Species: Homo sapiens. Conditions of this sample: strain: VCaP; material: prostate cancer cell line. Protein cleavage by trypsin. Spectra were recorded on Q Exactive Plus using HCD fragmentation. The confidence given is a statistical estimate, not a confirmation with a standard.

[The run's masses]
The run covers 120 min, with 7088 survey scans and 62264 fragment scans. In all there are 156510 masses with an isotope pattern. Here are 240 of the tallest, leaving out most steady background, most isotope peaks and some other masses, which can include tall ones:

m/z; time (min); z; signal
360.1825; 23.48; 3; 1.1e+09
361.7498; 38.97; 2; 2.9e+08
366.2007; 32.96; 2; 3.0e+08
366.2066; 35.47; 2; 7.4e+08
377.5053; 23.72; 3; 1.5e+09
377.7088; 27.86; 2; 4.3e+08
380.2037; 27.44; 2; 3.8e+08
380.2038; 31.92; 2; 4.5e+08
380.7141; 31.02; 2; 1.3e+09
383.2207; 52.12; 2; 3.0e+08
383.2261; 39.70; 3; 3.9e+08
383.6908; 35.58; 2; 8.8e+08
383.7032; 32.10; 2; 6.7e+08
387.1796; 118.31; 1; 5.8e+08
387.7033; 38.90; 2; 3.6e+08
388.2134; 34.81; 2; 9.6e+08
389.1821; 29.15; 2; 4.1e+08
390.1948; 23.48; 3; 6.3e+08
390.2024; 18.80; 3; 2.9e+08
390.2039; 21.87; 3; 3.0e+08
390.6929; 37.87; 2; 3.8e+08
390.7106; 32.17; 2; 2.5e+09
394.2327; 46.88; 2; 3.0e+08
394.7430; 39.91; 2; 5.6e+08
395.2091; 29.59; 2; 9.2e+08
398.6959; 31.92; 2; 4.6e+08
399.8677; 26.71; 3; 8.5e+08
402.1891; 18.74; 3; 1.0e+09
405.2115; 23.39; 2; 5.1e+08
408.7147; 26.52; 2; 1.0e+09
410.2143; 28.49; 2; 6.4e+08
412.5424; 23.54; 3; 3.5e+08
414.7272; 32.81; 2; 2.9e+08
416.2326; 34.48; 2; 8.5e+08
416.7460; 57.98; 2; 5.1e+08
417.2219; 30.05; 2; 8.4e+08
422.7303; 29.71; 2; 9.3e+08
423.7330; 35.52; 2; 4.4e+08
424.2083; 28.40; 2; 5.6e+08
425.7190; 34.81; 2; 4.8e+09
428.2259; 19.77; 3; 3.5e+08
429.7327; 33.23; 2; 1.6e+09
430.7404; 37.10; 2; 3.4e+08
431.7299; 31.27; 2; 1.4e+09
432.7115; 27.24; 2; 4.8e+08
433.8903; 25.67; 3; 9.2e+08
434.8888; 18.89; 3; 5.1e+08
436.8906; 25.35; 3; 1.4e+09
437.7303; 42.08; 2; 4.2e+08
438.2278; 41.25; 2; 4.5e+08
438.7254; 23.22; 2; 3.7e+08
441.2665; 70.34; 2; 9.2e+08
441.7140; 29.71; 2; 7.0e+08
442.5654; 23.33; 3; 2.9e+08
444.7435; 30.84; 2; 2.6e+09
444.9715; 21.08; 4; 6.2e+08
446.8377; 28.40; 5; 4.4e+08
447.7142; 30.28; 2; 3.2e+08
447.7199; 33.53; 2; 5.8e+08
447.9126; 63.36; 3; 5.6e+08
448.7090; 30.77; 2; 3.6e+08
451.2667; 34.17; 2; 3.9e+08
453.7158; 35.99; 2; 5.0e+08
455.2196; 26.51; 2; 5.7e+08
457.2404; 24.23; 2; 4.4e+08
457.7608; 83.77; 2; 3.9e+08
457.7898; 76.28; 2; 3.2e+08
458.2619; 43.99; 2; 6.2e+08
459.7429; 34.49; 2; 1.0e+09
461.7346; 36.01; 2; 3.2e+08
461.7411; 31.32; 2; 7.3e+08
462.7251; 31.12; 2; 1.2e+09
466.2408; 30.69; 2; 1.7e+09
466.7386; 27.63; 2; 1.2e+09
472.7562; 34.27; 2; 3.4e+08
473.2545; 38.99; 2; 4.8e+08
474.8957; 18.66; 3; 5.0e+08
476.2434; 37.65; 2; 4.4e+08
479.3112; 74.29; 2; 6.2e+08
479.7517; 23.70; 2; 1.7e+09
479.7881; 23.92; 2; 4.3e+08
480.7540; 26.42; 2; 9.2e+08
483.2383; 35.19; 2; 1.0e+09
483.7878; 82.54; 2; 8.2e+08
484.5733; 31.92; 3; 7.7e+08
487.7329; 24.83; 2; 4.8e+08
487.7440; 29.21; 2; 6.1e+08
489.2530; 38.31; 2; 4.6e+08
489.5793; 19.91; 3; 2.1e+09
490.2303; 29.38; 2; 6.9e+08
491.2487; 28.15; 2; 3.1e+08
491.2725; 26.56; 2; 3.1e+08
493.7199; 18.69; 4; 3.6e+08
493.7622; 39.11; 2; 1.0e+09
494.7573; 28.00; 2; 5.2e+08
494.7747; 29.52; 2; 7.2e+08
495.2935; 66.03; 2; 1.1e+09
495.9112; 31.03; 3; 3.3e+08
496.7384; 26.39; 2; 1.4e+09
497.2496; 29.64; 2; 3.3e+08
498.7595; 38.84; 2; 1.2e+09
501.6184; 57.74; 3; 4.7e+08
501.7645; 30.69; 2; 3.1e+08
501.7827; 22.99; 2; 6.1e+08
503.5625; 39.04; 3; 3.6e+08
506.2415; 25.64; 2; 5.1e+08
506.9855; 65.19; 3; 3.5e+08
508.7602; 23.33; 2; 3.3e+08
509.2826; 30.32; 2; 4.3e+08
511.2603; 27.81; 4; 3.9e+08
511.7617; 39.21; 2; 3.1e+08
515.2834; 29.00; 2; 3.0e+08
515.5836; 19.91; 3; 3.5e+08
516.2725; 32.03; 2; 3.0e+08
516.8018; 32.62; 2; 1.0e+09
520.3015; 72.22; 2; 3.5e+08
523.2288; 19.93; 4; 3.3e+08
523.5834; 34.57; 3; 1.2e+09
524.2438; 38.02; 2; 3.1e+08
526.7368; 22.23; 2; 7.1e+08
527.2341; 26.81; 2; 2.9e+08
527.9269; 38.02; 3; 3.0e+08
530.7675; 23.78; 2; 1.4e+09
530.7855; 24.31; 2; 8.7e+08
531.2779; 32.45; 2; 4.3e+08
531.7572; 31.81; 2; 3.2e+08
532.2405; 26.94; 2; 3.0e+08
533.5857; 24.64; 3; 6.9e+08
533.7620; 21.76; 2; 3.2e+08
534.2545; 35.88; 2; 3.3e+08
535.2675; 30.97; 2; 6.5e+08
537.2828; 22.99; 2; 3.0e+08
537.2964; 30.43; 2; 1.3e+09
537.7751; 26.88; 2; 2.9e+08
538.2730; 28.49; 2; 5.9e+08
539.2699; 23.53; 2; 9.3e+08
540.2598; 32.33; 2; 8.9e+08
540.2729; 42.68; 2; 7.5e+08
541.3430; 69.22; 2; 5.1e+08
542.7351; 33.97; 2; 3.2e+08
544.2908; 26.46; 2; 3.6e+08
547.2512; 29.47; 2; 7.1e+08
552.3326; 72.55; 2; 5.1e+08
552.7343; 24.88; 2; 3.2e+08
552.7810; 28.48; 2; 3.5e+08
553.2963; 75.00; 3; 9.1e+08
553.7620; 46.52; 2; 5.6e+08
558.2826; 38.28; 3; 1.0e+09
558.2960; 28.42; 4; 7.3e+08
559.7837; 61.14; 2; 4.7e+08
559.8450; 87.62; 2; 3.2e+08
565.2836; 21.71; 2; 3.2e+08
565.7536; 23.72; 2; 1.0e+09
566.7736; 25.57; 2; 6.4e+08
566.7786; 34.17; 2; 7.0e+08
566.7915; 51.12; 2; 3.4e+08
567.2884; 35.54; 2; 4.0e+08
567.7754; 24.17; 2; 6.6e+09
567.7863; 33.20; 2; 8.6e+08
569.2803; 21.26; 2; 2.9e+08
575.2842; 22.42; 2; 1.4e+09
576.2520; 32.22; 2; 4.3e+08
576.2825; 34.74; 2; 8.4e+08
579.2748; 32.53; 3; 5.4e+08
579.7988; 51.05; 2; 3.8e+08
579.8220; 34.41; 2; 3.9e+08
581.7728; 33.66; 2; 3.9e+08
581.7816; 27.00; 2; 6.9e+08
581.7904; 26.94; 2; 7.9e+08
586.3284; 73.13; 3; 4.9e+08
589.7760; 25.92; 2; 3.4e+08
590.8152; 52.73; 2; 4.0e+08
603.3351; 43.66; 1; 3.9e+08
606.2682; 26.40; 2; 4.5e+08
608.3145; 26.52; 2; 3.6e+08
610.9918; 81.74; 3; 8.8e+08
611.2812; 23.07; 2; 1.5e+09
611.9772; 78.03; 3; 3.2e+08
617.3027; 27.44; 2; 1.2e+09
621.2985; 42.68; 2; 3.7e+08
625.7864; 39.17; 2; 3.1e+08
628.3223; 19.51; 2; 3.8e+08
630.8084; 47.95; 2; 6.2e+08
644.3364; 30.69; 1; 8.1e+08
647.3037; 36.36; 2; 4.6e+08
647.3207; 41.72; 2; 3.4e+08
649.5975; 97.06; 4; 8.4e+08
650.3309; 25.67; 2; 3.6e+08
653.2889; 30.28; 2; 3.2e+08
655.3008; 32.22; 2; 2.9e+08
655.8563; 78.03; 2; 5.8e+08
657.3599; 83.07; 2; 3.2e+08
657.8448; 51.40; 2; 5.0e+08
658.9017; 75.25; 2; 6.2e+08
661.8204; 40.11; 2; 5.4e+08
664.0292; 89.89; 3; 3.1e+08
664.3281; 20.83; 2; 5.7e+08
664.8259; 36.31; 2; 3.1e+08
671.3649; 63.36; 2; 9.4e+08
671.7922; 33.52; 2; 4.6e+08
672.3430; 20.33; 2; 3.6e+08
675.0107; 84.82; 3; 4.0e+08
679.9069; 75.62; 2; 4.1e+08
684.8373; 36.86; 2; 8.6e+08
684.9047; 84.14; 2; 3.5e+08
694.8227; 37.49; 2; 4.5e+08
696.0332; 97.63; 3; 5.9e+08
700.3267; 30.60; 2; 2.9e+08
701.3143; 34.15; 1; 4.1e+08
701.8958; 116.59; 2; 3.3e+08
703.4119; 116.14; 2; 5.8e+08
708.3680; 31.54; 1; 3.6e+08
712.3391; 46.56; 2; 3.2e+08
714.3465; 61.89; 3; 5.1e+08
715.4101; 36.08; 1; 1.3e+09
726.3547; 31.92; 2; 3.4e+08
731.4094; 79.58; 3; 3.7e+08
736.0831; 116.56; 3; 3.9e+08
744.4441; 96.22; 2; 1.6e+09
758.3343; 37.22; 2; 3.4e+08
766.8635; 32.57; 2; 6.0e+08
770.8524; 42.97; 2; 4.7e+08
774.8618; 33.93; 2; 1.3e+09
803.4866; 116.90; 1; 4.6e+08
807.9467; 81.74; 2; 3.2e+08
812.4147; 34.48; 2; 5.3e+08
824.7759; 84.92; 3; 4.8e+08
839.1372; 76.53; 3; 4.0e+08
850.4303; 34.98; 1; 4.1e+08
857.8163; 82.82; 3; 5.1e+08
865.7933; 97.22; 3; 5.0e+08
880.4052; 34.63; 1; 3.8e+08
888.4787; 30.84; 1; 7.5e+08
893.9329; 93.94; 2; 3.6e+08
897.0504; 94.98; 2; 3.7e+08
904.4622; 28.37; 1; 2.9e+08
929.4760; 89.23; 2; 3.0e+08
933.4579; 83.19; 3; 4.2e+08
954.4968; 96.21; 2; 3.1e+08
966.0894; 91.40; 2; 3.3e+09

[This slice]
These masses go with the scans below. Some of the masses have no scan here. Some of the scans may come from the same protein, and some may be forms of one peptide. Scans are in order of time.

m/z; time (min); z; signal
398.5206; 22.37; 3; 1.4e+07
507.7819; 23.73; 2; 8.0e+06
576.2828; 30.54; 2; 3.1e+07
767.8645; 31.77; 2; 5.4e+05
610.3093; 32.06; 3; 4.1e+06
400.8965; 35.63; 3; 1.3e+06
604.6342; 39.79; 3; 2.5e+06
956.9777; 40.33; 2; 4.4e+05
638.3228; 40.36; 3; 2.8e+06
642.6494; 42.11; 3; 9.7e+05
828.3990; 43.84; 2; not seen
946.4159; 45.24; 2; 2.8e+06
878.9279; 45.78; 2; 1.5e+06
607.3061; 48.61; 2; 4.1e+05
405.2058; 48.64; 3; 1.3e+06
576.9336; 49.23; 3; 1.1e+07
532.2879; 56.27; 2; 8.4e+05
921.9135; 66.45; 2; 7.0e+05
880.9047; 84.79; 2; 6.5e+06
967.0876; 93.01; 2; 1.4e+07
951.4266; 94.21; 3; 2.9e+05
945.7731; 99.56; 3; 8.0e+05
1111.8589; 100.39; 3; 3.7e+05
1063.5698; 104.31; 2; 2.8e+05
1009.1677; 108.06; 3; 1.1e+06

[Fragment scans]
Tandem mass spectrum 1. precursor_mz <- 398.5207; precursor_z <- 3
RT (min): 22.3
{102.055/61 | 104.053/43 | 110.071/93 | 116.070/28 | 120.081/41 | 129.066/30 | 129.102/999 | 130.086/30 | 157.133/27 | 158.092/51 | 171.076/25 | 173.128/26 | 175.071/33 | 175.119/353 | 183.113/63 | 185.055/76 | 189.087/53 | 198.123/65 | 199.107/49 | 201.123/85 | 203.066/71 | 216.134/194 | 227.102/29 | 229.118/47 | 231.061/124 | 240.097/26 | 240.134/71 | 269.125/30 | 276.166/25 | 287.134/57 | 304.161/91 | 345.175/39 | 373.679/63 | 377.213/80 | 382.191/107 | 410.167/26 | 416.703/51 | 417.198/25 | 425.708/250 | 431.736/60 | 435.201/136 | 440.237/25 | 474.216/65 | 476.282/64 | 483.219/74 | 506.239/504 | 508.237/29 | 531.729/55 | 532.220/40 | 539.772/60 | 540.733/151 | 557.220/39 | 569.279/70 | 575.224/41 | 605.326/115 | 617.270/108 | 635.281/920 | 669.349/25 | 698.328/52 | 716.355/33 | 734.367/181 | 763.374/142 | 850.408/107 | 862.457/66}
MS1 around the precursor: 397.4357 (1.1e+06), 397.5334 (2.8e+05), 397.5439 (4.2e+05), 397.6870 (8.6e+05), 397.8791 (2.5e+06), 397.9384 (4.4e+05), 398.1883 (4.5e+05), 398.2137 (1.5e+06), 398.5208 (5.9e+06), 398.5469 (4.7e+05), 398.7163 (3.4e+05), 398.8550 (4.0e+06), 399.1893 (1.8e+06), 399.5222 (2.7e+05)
Possible sequences:
1. IDDSKEAMER | 99%
Marked peaks: y1 at 175.119, y2 at 304.161, y3 at 435.201, y4 at 506.239, y5 at 635.281, y6 at 763.374, y6(2+) at 382.191, y7 at 850.408, y7(2+) at 425.708, y8(2+) at 483.219, y9(2+) at 540.733, b2 at 229.118, y1-17 at 158.092, y2-17 at 287.134, y5-18 at 617.270, y6-17(2+) at 373.679, y7-18(2+) at 416.703, y8-18(2+) at 474.216, y9-18(2+) at 531.729, y9-17(2+) at 532.220, a2 at 201.123, internal-DS-28 at 175.071, internal-DS-18 at 185.055, internal-SK-18 at 198.123, internal-DS at 203.066, internal-SK at 216.134, internal-DD at 231.061, internal-SKE at 345.175, imm(E) at 102.055, imm(M) at 104.053
Another precursor seems to contribute: ISEKEEVTTR, 3+, precursor 397.88. Ions: y2 at 276.166, y3 at 377.213, y4 at 476.282, y5 at 605.326, y6 at 734.367, y7 at 862.457

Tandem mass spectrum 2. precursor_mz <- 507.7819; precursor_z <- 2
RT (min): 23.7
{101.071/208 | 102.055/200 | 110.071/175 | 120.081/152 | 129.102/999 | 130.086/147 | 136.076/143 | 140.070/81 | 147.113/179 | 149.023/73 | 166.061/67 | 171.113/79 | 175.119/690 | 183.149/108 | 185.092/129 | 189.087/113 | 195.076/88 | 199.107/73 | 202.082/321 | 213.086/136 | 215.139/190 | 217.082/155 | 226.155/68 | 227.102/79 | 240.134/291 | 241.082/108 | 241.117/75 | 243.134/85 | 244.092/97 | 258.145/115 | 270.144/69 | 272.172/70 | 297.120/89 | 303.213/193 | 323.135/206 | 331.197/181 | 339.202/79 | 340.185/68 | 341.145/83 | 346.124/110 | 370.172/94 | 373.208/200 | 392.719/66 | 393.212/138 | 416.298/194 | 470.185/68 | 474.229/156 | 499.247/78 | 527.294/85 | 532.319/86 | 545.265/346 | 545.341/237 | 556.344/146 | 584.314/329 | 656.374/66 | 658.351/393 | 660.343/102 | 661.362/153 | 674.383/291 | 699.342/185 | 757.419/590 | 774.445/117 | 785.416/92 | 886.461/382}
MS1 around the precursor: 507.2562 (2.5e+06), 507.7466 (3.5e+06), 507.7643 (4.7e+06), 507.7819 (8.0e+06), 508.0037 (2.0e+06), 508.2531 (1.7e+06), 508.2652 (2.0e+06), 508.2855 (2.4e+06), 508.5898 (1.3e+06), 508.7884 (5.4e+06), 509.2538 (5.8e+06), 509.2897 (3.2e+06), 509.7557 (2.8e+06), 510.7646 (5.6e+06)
Possible sequences:
1. KEVLASPDR | 99%
Marked peaks: y1 at 175.119, y4 at 474.229, y5 at 545.265, y6 at 658.351, y7 at 757.419, y8 at 886.461, b2 at 258.145, y3-17 at 370.172, b2-18 at 240.134, b2-17 at 241.117, b3-18 at 339.202, b3-17 at 340.185, imm(E) at 102.055

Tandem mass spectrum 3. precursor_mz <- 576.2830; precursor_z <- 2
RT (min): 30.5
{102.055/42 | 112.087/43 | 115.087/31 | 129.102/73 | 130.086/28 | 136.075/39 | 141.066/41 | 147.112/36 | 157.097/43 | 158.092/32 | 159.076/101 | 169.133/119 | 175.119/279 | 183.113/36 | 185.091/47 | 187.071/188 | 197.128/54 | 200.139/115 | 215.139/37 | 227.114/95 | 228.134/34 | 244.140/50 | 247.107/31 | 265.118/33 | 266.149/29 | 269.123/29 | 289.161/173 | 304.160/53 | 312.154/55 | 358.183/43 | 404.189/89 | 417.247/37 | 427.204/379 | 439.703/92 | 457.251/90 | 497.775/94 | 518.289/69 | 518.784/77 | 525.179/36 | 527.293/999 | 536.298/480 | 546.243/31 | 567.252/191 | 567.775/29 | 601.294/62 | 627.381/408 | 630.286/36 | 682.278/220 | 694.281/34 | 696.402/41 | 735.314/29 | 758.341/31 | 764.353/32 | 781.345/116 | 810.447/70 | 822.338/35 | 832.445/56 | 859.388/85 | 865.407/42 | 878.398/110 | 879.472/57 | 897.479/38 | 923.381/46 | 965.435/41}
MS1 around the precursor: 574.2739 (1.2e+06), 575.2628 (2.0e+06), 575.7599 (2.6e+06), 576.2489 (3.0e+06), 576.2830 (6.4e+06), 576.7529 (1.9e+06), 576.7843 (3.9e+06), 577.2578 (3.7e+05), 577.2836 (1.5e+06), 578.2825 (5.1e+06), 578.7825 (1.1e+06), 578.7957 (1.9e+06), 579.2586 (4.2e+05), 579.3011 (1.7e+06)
Possible sequences: no confident match

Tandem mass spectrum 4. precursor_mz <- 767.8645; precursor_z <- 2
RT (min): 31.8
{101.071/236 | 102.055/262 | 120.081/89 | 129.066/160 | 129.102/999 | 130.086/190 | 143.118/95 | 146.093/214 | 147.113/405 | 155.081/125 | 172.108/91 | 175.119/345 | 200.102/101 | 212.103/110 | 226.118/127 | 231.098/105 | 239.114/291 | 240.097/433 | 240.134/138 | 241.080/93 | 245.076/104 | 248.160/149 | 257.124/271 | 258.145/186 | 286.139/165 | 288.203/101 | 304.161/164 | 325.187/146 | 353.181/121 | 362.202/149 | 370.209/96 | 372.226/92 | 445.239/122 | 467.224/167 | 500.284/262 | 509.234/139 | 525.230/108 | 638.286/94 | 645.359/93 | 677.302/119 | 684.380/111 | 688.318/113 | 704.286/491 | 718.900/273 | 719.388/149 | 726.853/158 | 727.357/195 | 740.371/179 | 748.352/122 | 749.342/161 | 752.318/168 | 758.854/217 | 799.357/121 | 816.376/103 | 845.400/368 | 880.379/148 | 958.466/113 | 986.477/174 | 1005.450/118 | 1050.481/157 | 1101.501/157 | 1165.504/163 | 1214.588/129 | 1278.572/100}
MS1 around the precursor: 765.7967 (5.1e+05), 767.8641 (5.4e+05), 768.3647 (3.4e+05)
Possible sequences:
1. QQIDGLQNEM[+15.9949]SQK | 99%
Marked peaks: y1 at 147.113, y3 at 362.202, y4 at 509.234, y5 at 638.286, y6 at 752.318, y7 at 880.379, y9 at 1050.481, y10 at 1165.504, b2 at 257.124, b3 at 370.209, y1-18 at 129.102, y1-17 at 130.086, y2-17 at 258.145, y4-64 at 445.239, y7-64 at 816.376, y11-64 at 1214.588, b2-18 at 239.114, b2-17 at 240.097, b3-17 at 353.181, b4-18 at 467.224, b5-17 at 525.230, a1 at 101.071, prec-18(2+) at 758.854, internal-IDG at 286.139, imm(E) at 102.055

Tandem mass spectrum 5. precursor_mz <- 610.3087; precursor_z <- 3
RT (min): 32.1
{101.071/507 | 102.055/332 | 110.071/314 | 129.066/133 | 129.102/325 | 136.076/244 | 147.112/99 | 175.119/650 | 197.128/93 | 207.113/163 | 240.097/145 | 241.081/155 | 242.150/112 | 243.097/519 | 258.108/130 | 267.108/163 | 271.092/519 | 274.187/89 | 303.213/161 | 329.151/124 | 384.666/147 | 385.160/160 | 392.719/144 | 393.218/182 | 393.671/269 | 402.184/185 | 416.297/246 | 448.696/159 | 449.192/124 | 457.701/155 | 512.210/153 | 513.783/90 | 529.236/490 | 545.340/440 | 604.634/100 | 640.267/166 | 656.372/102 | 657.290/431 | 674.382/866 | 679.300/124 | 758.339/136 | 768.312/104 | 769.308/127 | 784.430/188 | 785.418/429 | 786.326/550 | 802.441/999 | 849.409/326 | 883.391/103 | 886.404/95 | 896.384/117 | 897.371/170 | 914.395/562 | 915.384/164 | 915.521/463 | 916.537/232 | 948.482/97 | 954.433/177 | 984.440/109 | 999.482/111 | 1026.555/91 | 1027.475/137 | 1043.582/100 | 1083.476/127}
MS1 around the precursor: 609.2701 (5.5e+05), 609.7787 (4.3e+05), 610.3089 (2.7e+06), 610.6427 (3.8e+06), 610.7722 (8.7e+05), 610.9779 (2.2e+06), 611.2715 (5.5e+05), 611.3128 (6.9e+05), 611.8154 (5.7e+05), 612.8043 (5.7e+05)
Possible sequences:
1. QREDQEQLQEEIKR | 99%
Marked peaks: y1 at 175.119, y2 at 303.213, y3 at 416.297, y4 at 545.340, y5 at 674.382, y6 at 802.441, y7 at 915.521, y8 at 1043.582, b4 at 529.236, b5 at 657.290, b5(2+) at 329.151, b6(2+) at 393.671, b7 at 914.395, b7(2+) at 457.701, b8 at 1027.475, y5-18 at 656.372, y6-18 at 784.430, y6-17 at 785.418, y6-18(2+) at 392.719, y8-17 at 1026.555, y8-17(2+) at 513.783, b4-17 at 512.210, b5-17 at 640.267, b6-17 at 769.308, b6-18(2+) at 384.666, b6-17(2+) at 385.160, b7-18 at 896.384, b7-17 at 897.371, b7-18(2+) at 448.696, b7-17(2+) at 449.192, a1 at 101.071, a7 at 886.404, a8 at 999.482, prec-17(3+) at 604.634, internal-QE-18 at 240.097, internal-QL at 242.150, internal-QE at 258.108, imm(E) at 102.055

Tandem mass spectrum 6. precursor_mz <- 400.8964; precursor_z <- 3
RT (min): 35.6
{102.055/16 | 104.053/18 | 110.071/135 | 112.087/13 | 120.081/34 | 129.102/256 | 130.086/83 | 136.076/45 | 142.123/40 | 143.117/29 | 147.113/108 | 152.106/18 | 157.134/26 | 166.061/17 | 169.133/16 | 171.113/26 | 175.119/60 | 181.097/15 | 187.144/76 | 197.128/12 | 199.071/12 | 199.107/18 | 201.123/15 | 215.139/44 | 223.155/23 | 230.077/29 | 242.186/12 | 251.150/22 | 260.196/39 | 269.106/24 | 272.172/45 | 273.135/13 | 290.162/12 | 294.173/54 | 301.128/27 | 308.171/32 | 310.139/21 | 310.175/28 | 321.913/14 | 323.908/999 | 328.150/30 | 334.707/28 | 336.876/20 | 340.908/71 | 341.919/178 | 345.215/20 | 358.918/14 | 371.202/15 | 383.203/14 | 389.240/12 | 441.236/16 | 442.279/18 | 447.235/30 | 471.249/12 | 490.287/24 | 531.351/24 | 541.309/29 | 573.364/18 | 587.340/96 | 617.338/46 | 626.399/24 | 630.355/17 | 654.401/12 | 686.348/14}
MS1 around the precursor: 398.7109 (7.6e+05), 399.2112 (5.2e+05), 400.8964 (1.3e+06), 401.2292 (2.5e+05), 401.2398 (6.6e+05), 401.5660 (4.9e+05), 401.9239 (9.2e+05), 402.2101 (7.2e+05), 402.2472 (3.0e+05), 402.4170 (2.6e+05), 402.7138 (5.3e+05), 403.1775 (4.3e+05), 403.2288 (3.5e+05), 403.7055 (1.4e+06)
Possible sequences:
1. LKDNLGIHYK | 99%
Marked peaks: y1 at 147.113, y2 at 310.175, y3 at 447.235, y5 at 617.338, b2 at 242.186, y1-18 at 129.102, y1-17 at 130.086, imm(H) at 110.071, imm(Y) at 136.076

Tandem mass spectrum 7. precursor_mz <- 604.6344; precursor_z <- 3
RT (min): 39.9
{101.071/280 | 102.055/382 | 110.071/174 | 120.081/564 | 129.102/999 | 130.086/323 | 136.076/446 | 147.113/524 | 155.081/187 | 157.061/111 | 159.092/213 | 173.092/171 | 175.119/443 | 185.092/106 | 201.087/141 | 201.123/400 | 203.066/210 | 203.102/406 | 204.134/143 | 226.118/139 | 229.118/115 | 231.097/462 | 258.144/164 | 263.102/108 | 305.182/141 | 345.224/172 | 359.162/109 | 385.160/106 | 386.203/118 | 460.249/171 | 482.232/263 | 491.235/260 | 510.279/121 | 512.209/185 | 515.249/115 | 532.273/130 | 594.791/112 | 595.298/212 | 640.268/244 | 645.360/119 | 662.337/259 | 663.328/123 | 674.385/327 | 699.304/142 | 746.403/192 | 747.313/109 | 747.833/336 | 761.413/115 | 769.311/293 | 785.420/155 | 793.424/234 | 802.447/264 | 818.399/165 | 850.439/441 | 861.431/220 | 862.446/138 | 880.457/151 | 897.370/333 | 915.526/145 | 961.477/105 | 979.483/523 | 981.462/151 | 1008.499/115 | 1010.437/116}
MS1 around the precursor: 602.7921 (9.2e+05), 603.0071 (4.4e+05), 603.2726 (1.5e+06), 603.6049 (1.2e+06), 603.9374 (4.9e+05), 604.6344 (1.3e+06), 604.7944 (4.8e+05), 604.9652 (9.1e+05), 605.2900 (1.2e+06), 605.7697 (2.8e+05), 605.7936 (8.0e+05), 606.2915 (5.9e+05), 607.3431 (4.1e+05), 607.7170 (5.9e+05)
Relative to scan 5, this peptide measures about 17.02 Da lighter. Recurring here: that scan's y1, y5, y6 and y7. Moved by the same mass, divided by the ion's charge: scan 5's b4 to 512.209, b5 to 640.268, b6(2+) to 385.160, b7 to 897.370.
Possible sequences:
1. [-17.0265]-QREDQEQLQEEIKR | 99%
Marked peaks: y1 at 175.119, y5 at 674.385, y6 at 802.447, y7 at 915.526, b4 at 512.209, b5 at 640.268, b6 at 769.311, b6(2+) at 385.160, b7 at 897.370, y6-17 at 785.420, imm(Q) at 101.071, imm(E) at 102.055

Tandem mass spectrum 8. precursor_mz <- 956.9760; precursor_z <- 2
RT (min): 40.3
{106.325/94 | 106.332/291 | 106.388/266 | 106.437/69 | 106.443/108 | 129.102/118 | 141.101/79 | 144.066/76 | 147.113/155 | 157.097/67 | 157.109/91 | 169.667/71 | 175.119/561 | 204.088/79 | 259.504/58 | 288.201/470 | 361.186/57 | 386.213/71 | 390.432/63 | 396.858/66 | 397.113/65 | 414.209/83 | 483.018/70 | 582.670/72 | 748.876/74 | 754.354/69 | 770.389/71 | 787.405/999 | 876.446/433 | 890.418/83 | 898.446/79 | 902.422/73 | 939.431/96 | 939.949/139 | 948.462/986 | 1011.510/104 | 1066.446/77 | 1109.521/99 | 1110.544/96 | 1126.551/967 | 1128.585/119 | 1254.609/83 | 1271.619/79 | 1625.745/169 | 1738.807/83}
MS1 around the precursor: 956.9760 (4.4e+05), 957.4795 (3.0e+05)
Possible sequences:
1. RQENEQLLDQNQEIR | 99%
Marked peaks: y1 at 175.119, y2 at 288.201, y6 at 787.405, y7 at 902.422, y9 at 1128.585, b3 at 414.209, b7 at 898.446, b8 at 1011.510, b9 at 1126.551, b10 at 1254.609, b13 at 1625.745, b14 at 1738.807, y1-18 at 157.109, y6-17 at 770.389, b9-17 at 1109.521, a3 at 386.213, prec-17(2+) at 948.462

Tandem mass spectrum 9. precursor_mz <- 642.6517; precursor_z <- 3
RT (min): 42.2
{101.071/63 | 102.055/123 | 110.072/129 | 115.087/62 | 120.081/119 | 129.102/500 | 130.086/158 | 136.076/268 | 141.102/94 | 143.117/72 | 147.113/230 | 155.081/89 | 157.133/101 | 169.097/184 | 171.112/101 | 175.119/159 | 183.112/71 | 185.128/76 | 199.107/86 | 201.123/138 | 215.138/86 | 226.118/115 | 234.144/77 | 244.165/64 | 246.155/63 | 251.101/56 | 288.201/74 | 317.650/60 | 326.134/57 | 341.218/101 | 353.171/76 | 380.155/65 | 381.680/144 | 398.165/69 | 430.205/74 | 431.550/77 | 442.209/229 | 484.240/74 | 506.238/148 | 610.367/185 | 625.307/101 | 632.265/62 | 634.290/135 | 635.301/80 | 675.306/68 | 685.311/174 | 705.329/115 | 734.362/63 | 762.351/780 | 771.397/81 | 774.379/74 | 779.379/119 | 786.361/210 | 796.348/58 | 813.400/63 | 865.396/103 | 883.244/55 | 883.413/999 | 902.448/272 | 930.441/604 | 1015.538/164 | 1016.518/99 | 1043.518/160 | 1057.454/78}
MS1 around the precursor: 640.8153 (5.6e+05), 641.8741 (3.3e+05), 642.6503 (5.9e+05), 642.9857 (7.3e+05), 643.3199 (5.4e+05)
Possible sequences:
1. RFSDQAGPAIPTSNSYSK | 99%
Marked peaks: y1 at 147.113, y2 at 234.144, y3(2+) at 199.107, y4 at 484.240, y6 at 685.311, y7 at 786.361, y8 at 883.413, y8(2+) at 442.209, b4 at 506.238, b5 at 634.290, b5(2+) at 317.650, b6 at 705.329, b6(2+) at 353.171, b7 at 762.351, b7(2+) at 381.680, b8(2+) at 430.205, b9 at 930.441, b10 at 1043.518, y1-18 at 129.102, y1-17 at 130.086, y8-18 at 865.396, a7 at 734.362, a9 at 902.448, internal-PA-28 at 141.102, internal-GP at 155.081, internal-AI-28 at 157.133, internal-PA at 169.097, internal-AI at 185.128, internal-AGP at 226.118, internal-SY at 251.101, imm(Q) at 101.071, imm(F) at 120.081, imm(Y) at 136.076

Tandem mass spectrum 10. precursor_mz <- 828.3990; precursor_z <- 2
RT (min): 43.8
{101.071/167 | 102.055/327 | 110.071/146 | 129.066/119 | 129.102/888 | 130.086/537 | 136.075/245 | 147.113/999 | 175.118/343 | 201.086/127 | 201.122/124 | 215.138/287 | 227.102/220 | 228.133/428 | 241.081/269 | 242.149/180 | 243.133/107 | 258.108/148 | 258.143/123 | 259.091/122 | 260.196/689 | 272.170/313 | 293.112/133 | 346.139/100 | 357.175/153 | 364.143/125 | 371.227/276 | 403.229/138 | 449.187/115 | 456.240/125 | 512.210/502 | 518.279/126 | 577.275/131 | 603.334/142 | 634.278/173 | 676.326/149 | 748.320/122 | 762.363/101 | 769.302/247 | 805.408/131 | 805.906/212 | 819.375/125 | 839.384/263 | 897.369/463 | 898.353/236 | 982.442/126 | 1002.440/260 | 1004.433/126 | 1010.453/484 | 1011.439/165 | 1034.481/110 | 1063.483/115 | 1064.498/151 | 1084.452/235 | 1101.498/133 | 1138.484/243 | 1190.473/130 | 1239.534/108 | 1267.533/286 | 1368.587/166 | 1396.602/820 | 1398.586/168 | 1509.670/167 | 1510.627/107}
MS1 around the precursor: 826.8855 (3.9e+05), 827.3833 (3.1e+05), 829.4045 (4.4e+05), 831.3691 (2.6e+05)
Against scan 7, this peptide measures about 156.10 Da lighter. The peaks in common include that scan's b4, b6 and b7. Shifted by that mass: scan 7's y5 to 518.279 (y4 here).
Possible sequences:
1. [-17.0265]-QREDQEQLQEEIK | 99%
Marked peaks: y1 at 147.113, y2 at 260.196, y4 at 518.279, b4 at 512.210, b6 at 769.302, b7 at 897.369, b7(2+) at 449.187, b8 at 1010.453, b10 at 1267.533, b10(2+) at 634.278, b11 at 1396.602, b12 at 1509.670, y1-18 at 129.102, y1-17 at 130.086, y3-18 at 371.227, imm(Q) at 101.071, imm(E) at 102.055

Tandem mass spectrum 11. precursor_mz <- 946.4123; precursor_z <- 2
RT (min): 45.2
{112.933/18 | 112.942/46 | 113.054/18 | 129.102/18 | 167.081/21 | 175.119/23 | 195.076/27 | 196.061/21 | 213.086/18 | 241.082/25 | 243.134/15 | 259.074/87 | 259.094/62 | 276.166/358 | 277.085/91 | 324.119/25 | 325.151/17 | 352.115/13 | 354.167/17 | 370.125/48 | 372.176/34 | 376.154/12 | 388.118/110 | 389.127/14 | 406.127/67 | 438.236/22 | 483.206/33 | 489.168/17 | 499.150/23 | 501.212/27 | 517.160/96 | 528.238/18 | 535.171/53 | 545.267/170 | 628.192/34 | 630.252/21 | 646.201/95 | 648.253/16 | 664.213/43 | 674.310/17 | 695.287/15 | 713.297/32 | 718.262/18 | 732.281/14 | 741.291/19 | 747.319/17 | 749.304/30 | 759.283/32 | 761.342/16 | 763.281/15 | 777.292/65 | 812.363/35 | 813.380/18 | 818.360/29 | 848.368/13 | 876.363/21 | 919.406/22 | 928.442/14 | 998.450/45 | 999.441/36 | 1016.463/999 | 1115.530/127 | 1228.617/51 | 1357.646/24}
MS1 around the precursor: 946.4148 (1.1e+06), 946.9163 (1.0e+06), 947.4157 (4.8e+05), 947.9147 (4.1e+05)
Possible sequences:
1. EM[+15.9949]EEELVPTGSEPGDTR | 99%
Marked peaks: y1 at 175.119, y2 at 276.166, y5 at 545.267, y6 at 674.310, y7 at 761.342, y8 at 818.360, y9 at 919.406, y10 at 1016.463, y11 at 1115.530, y12 at 1228.617, y13 at 1357.646, b2 at 277.085, b3 at 406.127, b4 at 535.171, b5 at 664.213, b6 at 777.292, b7 at 876.363, y5-17 at 528.238, y10-18 at 998.450, y10-17 at 999.441, b2-64 at 213.086, b2-18 at 259.074, b3-18 at 388.118, b4-18 at 517.160, b5-18 at 646.201, b6-64 at 713.297, b6-18 at 759.283, b7-64 at 812.363, a6 at 749.304, a7 at 848.368, internal-EE-18 at 241.082, internal-EL at 243.134, internal-EE at 259.094, internal-EEL-18 at 354.167, internal-EEL at 372.176

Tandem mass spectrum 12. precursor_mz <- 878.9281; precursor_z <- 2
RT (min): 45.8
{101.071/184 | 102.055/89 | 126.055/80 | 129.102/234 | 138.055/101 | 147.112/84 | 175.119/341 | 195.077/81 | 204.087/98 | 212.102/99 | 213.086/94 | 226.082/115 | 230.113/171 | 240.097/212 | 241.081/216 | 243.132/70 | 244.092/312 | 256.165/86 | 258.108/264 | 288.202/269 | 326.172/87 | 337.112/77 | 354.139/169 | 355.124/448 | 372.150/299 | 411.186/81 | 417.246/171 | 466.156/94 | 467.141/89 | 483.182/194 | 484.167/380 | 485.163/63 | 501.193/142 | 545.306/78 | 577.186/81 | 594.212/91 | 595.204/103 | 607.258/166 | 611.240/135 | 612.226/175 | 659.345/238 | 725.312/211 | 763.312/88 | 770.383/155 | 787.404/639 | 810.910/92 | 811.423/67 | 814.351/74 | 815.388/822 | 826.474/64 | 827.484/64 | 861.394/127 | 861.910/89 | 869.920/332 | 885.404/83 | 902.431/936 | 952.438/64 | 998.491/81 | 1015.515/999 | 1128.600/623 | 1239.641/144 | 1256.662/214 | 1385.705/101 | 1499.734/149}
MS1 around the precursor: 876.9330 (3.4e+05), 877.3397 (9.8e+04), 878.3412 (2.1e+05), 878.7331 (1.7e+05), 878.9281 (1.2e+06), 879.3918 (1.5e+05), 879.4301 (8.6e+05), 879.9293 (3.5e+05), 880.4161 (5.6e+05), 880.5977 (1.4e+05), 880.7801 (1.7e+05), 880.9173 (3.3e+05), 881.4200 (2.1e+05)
Compared with scan 8, this peptide measures about 156.10 Da lighter. Shared peaks include that scan's y1, y2, y6, y7 and y9. Moved by the same mass: scan 8's b3 to 258.108 (b2 here).
Possible sequences:
1. QENEQLLDQNQEIR | 99%
Marked peaks: y1 at 175.119, y2 at 288.202, y3 at 417.246, y4 at 545.306, y5 at 659.345, y6 at 787.404, y7 at 902.431, y8 at 1015.515, y9 at 1128.600, y10 at 1256.662, y11 at 1385.705, y12 at 1499.734, b2 at 258.108, b3 at 372.150, b4 at 501.193, y6-17 at 770.383, y7-17 at 885.404, y8-17 at 998.491, y10-17 at 1239.641, b2-18 at 240.097, b2-17 at 241.081, b3-18 at 354.139, b3-17 at 355.124, b4-18 at 483.182, b4-17 at 484.167, b5-18 at 611.240, b5-17 at 612.226, b6-17 at 725.312, b8-18 at 952.438, a1 at 101.071, a2 at 230.113, prec-18(2+) at 869.920, internal-EN-18 at 226.082, internal-EI at 243.132, internal-EN at 244.092, imm(E) at 102.055

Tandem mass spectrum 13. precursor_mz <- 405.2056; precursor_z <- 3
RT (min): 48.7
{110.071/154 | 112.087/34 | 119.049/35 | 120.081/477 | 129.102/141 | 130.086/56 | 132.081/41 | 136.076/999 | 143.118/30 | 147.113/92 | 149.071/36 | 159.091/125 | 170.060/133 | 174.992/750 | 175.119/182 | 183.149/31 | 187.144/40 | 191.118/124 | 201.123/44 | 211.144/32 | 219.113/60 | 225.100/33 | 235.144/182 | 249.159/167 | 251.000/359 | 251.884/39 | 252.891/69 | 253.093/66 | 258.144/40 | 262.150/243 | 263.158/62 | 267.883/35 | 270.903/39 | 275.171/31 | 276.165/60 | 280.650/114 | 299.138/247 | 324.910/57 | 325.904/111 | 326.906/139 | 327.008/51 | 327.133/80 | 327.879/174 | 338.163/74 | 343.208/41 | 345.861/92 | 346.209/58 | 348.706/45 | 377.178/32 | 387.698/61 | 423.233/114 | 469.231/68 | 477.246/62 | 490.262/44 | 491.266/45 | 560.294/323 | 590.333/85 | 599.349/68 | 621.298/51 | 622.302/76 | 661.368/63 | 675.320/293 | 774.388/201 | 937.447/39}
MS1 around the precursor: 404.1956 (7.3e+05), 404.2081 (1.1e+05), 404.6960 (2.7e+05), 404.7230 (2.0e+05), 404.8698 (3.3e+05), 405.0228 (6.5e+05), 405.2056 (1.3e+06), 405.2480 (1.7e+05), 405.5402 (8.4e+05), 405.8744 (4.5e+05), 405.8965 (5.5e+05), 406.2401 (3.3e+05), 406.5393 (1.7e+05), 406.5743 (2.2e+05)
Possible sequences:
1. IYYVDHFTR | 99%
Marked peaks: y1 at 175.119, y2 at 276.165, y3 at 423.233, y4 at 560.294, y4(2+) at 280.650, y5 at 675.320, y5(2+) at 338.163, y6 at 774.388, y6(2+) at 387.698, y7 at 937.447, y7(2+) at 469.231, a2 at 249.159, internal-DH-28 at 225.100, internal-DH at 253.093, internal-YY-28 at 299.138, internal-YY at 327.133, imm(H) at 110.071, imm(R-17) at 112.087, imm(F) at 120.081, imm(Y) at 136.076

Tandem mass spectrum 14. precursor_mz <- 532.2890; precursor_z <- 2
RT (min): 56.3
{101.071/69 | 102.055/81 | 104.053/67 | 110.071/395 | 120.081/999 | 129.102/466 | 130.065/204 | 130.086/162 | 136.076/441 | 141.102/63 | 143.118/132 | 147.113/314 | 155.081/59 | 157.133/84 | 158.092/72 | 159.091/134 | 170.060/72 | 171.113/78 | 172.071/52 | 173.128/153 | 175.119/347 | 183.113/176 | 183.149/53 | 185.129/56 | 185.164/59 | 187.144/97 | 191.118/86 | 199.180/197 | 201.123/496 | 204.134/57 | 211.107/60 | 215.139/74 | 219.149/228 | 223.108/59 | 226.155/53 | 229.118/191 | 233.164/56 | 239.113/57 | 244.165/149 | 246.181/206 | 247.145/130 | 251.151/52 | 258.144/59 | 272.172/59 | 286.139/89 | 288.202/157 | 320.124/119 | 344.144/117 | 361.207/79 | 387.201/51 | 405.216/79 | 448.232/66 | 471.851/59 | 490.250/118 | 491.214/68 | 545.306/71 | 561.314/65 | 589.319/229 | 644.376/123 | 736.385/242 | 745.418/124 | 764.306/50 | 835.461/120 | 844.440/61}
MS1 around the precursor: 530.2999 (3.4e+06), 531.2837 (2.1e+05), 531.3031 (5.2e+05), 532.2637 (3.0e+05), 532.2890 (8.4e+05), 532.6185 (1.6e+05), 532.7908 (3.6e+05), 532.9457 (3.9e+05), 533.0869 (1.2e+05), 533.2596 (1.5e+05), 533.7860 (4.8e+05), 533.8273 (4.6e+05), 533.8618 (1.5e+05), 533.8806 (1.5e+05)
Possible sequences:
1. EVVFVEDVK | 99%
Marked peaks: y1 at 147.113, y2 at 246.181, y3 at 361.207, y4 at 490.250, y5 at 589.319, y6 at 736.385, y7 at 835.461, b2 at 229.118, y1-18 at 129.102, y1-17 at 130.086, b2-18 at 211.107, a1 at 102.055, a2 at 201.123, internal-VED at 344.144, internal-FVED at 491.214, imm(F) at 120.081

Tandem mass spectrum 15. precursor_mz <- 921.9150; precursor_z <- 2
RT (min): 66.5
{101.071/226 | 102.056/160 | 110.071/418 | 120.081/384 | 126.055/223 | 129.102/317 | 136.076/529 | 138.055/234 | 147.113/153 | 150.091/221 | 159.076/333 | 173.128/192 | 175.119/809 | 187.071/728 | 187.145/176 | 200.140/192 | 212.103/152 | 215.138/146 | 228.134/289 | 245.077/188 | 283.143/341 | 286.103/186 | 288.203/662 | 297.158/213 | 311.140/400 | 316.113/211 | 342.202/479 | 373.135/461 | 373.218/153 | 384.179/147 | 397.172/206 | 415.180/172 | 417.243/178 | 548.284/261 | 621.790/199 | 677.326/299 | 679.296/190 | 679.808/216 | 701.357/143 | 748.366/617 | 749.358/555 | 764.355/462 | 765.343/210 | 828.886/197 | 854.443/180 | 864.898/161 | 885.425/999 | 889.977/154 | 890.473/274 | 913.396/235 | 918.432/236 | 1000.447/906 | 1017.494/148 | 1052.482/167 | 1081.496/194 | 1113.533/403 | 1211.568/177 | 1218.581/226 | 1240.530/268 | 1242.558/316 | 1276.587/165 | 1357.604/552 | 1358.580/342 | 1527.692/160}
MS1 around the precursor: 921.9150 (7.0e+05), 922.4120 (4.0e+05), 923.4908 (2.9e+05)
Possible sequences:
1. DAEGLDEIDHAEMELR | 99%
Marked peaks: y1 at 175.119, y2 at 288.203, y3 at 417.243, y4 at 548.284, y5 at 677.326, y6 at 748.366, y7 at 885.425, y8 at 1000.447, y9 at 1113.533, y10(2+) at 621.790, y11 at 1357.604, y11(2+) at 679.296, y13 at 1527.692, y13(2+) at 764.355, y14(2+) at 828.886, b2 at 187.071, b3 at 316.113, b4 at 373.135, a2 at 159.076, prec-17(2+) at 913.396, internal-DE at 245.077, internal-EGLD at 415.180, imm(E) at 102.056, imm(H) at 110.071

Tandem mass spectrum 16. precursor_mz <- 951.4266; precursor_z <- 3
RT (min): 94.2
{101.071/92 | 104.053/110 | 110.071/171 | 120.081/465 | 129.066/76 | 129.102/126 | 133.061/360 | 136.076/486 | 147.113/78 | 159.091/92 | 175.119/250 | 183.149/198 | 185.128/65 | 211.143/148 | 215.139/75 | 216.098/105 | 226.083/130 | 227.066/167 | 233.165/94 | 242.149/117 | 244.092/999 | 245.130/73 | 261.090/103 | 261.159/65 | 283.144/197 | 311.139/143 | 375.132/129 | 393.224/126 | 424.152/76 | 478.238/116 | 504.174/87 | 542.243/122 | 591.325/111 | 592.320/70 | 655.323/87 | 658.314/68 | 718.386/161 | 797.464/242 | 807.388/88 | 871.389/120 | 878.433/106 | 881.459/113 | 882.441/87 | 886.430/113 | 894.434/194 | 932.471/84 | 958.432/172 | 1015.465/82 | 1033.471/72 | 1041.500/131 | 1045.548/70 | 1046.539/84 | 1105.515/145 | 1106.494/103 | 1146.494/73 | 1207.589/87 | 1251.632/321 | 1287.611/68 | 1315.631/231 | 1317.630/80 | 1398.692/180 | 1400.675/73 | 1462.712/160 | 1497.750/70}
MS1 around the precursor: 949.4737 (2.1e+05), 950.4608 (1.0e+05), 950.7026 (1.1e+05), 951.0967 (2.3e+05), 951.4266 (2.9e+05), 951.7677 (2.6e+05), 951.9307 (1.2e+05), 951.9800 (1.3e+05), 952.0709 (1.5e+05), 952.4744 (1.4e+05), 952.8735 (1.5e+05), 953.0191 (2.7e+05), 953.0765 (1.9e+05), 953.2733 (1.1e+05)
Possible sequences:
1. DQMEYMLQN[+0.9840]HVFPLFSSELGYM[+15.9949]R | 65%
2. DQMEYMLQ[+0.9840]NHVFPLFSSELGYM[+15.9949]R | 15%
3. DQMEYMLQNHVFPLFSSELGYM[+15.9949]R picked at isotope +1 | 10%
Marked peaks under the best match: y1 at 175.119, y4 at 542.243, y5 at 655.323, y7 at 871.389, y8 at 958.432, y9 at 1105.515, y11 at 1315.631, y11(2+) at 658.314, y12 at 1462.712, b2 at 244.092, b3 at 375.132, b4 at 504.174, y4-64 at 478.238, y5-64 at 591.325, y8-64 at 894.434, y9-64 at 1041.500, y11-64 at 1251.632, b2-18 at 226.083, b2-17 at 227.066, a2 at 216.098, internal-PL-28 at 183.149, internal-PL at 211.143, internal-LF-28 at 233.165, internal-LQ at 242.149, internal-ML at 245.130, internal-ME at 261.090, internal-LF at 261.159, internal-MEY at 424.152, imm(Q) at 101.071, imm(M) at 104.053, imm(H) at 110.071, imm(F) at 120.081, imm(Y) at 136.076

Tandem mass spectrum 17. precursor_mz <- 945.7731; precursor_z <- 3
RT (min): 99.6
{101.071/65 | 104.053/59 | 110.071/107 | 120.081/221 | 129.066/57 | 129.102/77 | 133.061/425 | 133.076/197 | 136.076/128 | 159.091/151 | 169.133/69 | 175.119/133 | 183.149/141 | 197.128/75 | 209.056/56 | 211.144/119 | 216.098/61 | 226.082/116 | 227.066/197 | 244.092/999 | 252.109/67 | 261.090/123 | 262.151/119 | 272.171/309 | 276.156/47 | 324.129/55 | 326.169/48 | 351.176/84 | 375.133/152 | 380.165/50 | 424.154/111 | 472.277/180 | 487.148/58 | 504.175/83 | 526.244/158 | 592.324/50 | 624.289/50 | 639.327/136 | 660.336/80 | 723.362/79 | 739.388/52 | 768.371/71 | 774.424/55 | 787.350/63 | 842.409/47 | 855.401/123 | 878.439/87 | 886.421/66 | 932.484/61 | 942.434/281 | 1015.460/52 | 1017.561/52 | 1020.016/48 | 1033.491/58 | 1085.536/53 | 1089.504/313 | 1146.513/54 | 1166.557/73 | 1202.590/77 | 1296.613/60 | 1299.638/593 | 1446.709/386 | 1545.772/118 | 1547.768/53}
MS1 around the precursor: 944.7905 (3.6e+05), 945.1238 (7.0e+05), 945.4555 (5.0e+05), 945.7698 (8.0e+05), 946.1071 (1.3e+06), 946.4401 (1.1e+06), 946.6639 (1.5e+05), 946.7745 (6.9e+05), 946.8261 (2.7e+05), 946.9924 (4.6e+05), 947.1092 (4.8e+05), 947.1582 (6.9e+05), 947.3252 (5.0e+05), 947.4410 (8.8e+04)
Possible sequences:
1. DQMEYMLQNHVFPLFSSELGYMR | 99%
Marked peaks: y1 at 175.119, y4 at 526.244, y5 at 639.327, y6 at 768.371, y7 at 855.401, y8 at 942.434, y9 at 1089.504, y10 at 1202.590, y11 at 1299.638, y12 at 1446.709, y13 at 1545.772, y19(2+) at 1166.557, y21(2+) at 1296.613, b2 at 244.092, b3 at 375.133, b4 at 504.175, b2-18 at 226.082, b2-17 at 227.066, b4-17 at 487.148, a2 at 216.098, internal-PL-28 at 183.149, internal-PL at 211.144, internal-NH at 252.109, internal-ME at 261.090, internal-NHV at 351.176, internal-QNH at 380.165, internal-MEY at 424.154, imm(Q) at 101.071, imm(M) at 104.053, imm(H) at 110.071, imm(F) at 120.081, imm(Y) at 136.076

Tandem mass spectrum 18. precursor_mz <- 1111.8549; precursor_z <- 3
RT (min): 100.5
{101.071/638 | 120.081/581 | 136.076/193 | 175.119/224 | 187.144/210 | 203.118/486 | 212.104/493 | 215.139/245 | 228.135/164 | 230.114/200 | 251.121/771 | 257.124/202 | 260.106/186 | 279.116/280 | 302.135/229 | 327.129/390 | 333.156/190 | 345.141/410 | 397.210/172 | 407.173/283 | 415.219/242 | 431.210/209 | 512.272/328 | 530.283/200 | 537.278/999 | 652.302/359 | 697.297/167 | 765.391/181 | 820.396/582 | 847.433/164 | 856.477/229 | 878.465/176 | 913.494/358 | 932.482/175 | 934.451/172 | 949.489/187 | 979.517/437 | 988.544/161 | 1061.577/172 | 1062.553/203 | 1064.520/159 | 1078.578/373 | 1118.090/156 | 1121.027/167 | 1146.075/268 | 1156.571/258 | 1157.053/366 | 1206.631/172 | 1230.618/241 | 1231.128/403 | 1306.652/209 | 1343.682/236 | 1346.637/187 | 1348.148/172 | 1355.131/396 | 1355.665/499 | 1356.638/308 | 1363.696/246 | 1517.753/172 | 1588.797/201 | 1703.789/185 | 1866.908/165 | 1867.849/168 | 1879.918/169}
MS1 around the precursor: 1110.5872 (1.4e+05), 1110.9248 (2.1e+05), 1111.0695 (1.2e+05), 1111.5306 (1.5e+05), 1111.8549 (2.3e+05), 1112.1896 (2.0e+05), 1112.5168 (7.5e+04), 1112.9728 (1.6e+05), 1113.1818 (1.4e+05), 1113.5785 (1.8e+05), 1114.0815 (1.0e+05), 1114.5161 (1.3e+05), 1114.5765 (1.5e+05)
Possible sequences:
1. FMQTDPNWANFLYDASSHQVTLLDFGASR picked at isotope +2 | 50%
2. FMQTDPNWAN[+0.9840]FLYDASSHQVTLLDFGASR picked at isotope +1 | 30%
3. FMQTDPN[+0.9840]WANFLYDASSHQVTLLDFGASR picked at isotope +1 | 15%
Marked peaks under the best match: y1 at 175.119, y5 at 537.278, y6 at 652.302, y7 at 765.391, y8 at 878.465, y9 at 979.517, y10 at 1078.578, y11 at 1206.631, y12 at 1343.682, y14 at 1517.753, y15 at 1588.797, y17 at 1866.908, y21(2+) at 1156.571, y23(2+) at 1306.652, y24(2+) at 1355.131, b2 at 279.116, b3 at 407.173, y10-17 at 1061.577, y24-17(2+) at 1346.637, a2 at 251.121, internal-DPN at 327.129, internal-ANF at 333.156, internal-QTD at 345.141, imm(Q) at 101.071, imm(F) at 120.081, imm(Y) at 136.076

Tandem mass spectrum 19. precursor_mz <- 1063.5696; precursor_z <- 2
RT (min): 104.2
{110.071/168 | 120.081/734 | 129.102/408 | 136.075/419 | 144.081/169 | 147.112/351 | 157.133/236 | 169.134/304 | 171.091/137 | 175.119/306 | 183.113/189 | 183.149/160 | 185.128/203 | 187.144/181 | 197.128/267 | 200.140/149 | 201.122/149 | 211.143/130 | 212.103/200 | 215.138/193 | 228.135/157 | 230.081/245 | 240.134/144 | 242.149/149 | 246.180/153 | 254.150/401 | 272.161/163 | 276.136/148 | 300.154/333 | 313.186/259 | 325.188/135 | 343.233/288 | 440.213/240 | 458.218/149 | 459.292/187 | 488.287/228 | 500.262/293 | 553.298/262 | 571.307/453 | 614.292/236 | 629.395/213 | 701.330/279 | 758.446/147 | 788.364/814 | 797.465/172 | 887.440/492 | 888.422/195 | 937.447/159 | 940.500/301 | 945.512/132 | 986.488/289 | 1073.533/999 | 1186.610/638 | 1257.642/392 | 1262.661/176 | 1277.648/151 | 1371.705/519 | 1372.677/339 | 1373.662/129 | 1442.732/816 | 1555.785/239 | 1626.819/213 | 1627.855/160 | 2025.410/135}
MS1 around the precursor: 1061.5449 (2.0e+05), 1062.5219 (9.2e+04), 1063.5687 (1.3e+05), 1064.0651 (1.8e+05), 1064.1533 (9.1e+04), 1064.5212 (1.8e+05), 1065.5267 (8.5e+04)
Possible sequences:
1. LSAVEAIANAISVVSSNGPGNR | 99%
Marked peaks: y1 at 175.119, y6 at 614.292, y7 at 701.330, y8 at 788.364, y9 at 887.440, y10 at 986.488, y11 at 1073.533, y12 at 1186.610, y13 at 1257.642, y14 at 1371.705, y15 at 1442.732, b2 at 201.122, b3 at 272.161, b5 at 500.262, b6 at 571.307, b10 at 940.500, b2-18 at 183.113, b3-18 at 254.150, b6-18 at 553.298, internal-AI-28 at 157.133, internal-AI at 185.128, internal-GPG at 212.103, internal-AVE at 300.154

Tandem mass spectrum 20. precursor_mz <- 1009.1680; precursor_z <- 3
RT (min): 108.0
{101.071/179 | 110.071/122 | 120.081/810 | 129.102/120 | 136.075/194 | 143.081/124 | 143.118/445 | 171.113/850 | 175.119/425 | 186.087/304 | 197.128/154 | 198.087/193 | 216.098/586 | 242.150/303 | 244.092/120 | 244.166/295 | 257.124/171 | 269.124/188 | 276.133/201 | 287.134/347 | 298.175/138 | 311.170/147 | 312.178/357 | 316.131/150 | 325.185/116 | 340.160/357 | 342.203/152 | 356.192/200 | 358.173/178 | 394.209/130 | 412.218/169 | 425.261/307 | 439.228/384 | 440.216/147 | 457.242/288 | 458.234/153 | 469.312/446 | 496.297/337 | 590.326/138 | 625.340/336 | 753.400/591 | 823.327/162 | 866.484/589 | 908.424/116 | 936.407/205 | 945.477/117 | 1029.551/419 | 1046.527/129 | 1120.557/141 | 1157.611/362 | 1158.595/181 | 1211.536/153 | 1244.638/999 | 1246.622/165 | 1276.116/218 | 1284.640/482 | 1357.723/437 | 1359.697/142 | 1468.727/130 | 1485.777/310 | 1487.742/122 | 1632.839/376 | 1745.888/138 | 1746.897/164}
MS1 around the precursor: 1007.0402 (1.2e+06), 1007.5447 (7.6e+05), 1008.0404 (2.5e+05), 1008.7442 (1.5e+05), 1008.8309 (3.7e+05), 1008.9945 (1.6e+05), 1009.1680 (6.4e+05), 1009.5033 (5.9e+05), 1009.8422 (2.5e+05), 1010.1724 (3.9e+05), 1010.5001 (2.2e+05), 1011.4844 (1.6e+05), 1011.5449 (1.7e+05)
Possible sequences:
1. VAANTPSMYSQELFQLSQYLQEALHR picked at isotope +1 | 90%
Marked peaks: y1 at 175.119, y2 at 312.178, y3 at 425.261, y4 at 496.297, y5 at 625.340, y6 at 753.400, y7 at 866.484, y8 at 1029.551, y9 at 1157.611, y10 at 1244.638, y11 at 1357.723, y12 at 1485.777, y13 at 1632.839, y21(2+) at 1284.640, b2 at 171.113, b3 at 242.150, b4 at 356.192, b5 at 457.242, y21-17(2+) at 1276.116, b5-18 at 439.228, b5-17 at 440.216, a2 at 143.118, internal-AA at 143.081, internal-AN at 186.087, internal-NT-18 at 198.087, internal-NT at 216.098, internal-AAN at 257.124, internal-ANT-18 at 269.124, internal-FQ at 276.133, internal-ANT at 287.134, internal-PSM at 316.131, internal-AANT at 358.173, imm(Q) at 101.071, imm(H) at 110.071, imm(F) at 120.081, imm(Y) at 136.075

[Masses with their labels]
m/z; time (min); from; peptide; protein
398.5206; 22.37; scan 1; IDDSKEAMER; TRA2A
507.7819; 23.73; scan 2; KEVLASPDR; TNKS1BP1
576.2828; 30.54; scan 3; unknown; -
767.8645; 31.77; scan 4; QQIDGLQNEM[+15.9949]SQK; AKAP9
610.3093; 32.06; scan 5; QREDQEQLQEEIKR; AKAP9
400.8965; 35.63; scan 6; LKDNLGIHYK; AKAP9
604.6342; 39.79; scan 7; [-17.0265]-QREDQEQLQEEIKR; AKAP9
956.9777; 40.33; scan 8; RQENEQLLDQNQEIR; KRTCAP3 (or a close relative)
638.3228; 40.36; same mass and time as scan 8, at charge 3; RQENEQLLDQNQEIR; KRTCAP3 (or a close relative)
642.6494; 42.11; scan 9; RFSDQAGPAIPTSNSYSK; a variant or close relative of MARK2
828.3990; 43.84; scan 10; [-17.0265]-QREDQEQLQEEIK; AKAP9
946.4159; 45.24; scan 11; EM[+15.9949]EEELVPTGSEPGDTR; TNKS1BP1
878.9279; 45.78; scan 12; QENEQLLDQNQEIR; KRTCAP3 (or a close relative)
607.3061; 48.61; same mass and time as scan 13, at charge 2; IYYVDHFTR; ITCH
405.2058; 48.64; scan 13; IYYVDHFTR; ITCH
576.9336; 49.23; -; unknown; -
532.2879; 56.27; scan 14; EVVFVEDVK; UBR5
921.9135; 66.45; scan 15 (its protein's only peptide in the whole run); DAEGLDEIDHAEMELR; ATP2B4 (rests on one peptide)
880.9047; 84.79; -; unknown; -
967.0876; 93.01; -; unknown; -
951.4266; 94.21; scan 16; DQMEYMLQN[+0.9840]HVFPLFSSELGYM[+15.9949]R (uncertain); IPO7
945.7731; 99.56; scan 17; DQMEYMLQNHVFPLFSSELGYMR; IPO7
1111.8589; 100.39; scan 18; FMQTDPNWANFLYDASSHQVTLLDFGASR picked at isotope +2 (uncertain); COQ8B
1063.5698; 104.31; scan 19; LSAVEAIANAISVVSSNGPGNR; UBR5
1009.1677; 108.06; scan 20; VAANTPSMYSQELFQLSQYLQEALHR picked at isotope +1; SLMAP

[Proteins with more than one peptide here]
- Scans 2 and 11: 2 peptides of 182 kDa tankyrase-1-binding protein (TNKS1BP1, Q9C0C2). These scans cover residues 19-35 and 173-181 of its 1729 residues.
- Scans 4, 5, 6, 7 and 10: 4 peptides of A-kinase anchor protein 9 (AKAP9, Q99996). These scans cover residues 655-677 and 1619-1632 of its 3907 residues.
- Scans 8 and 12: 2 peptides of Keratinocyte-associated protein 3 (KRTCAP3, Q53RY4). These scans cover residues 219-233 of its 240 residues.
- Scans 14 and 19: 2 peptides of E3 ubiquitin-protein ligase UBR5 (UBR5, O95071). These scans cover residues 655-663 and 956-977 of its 2799 residues.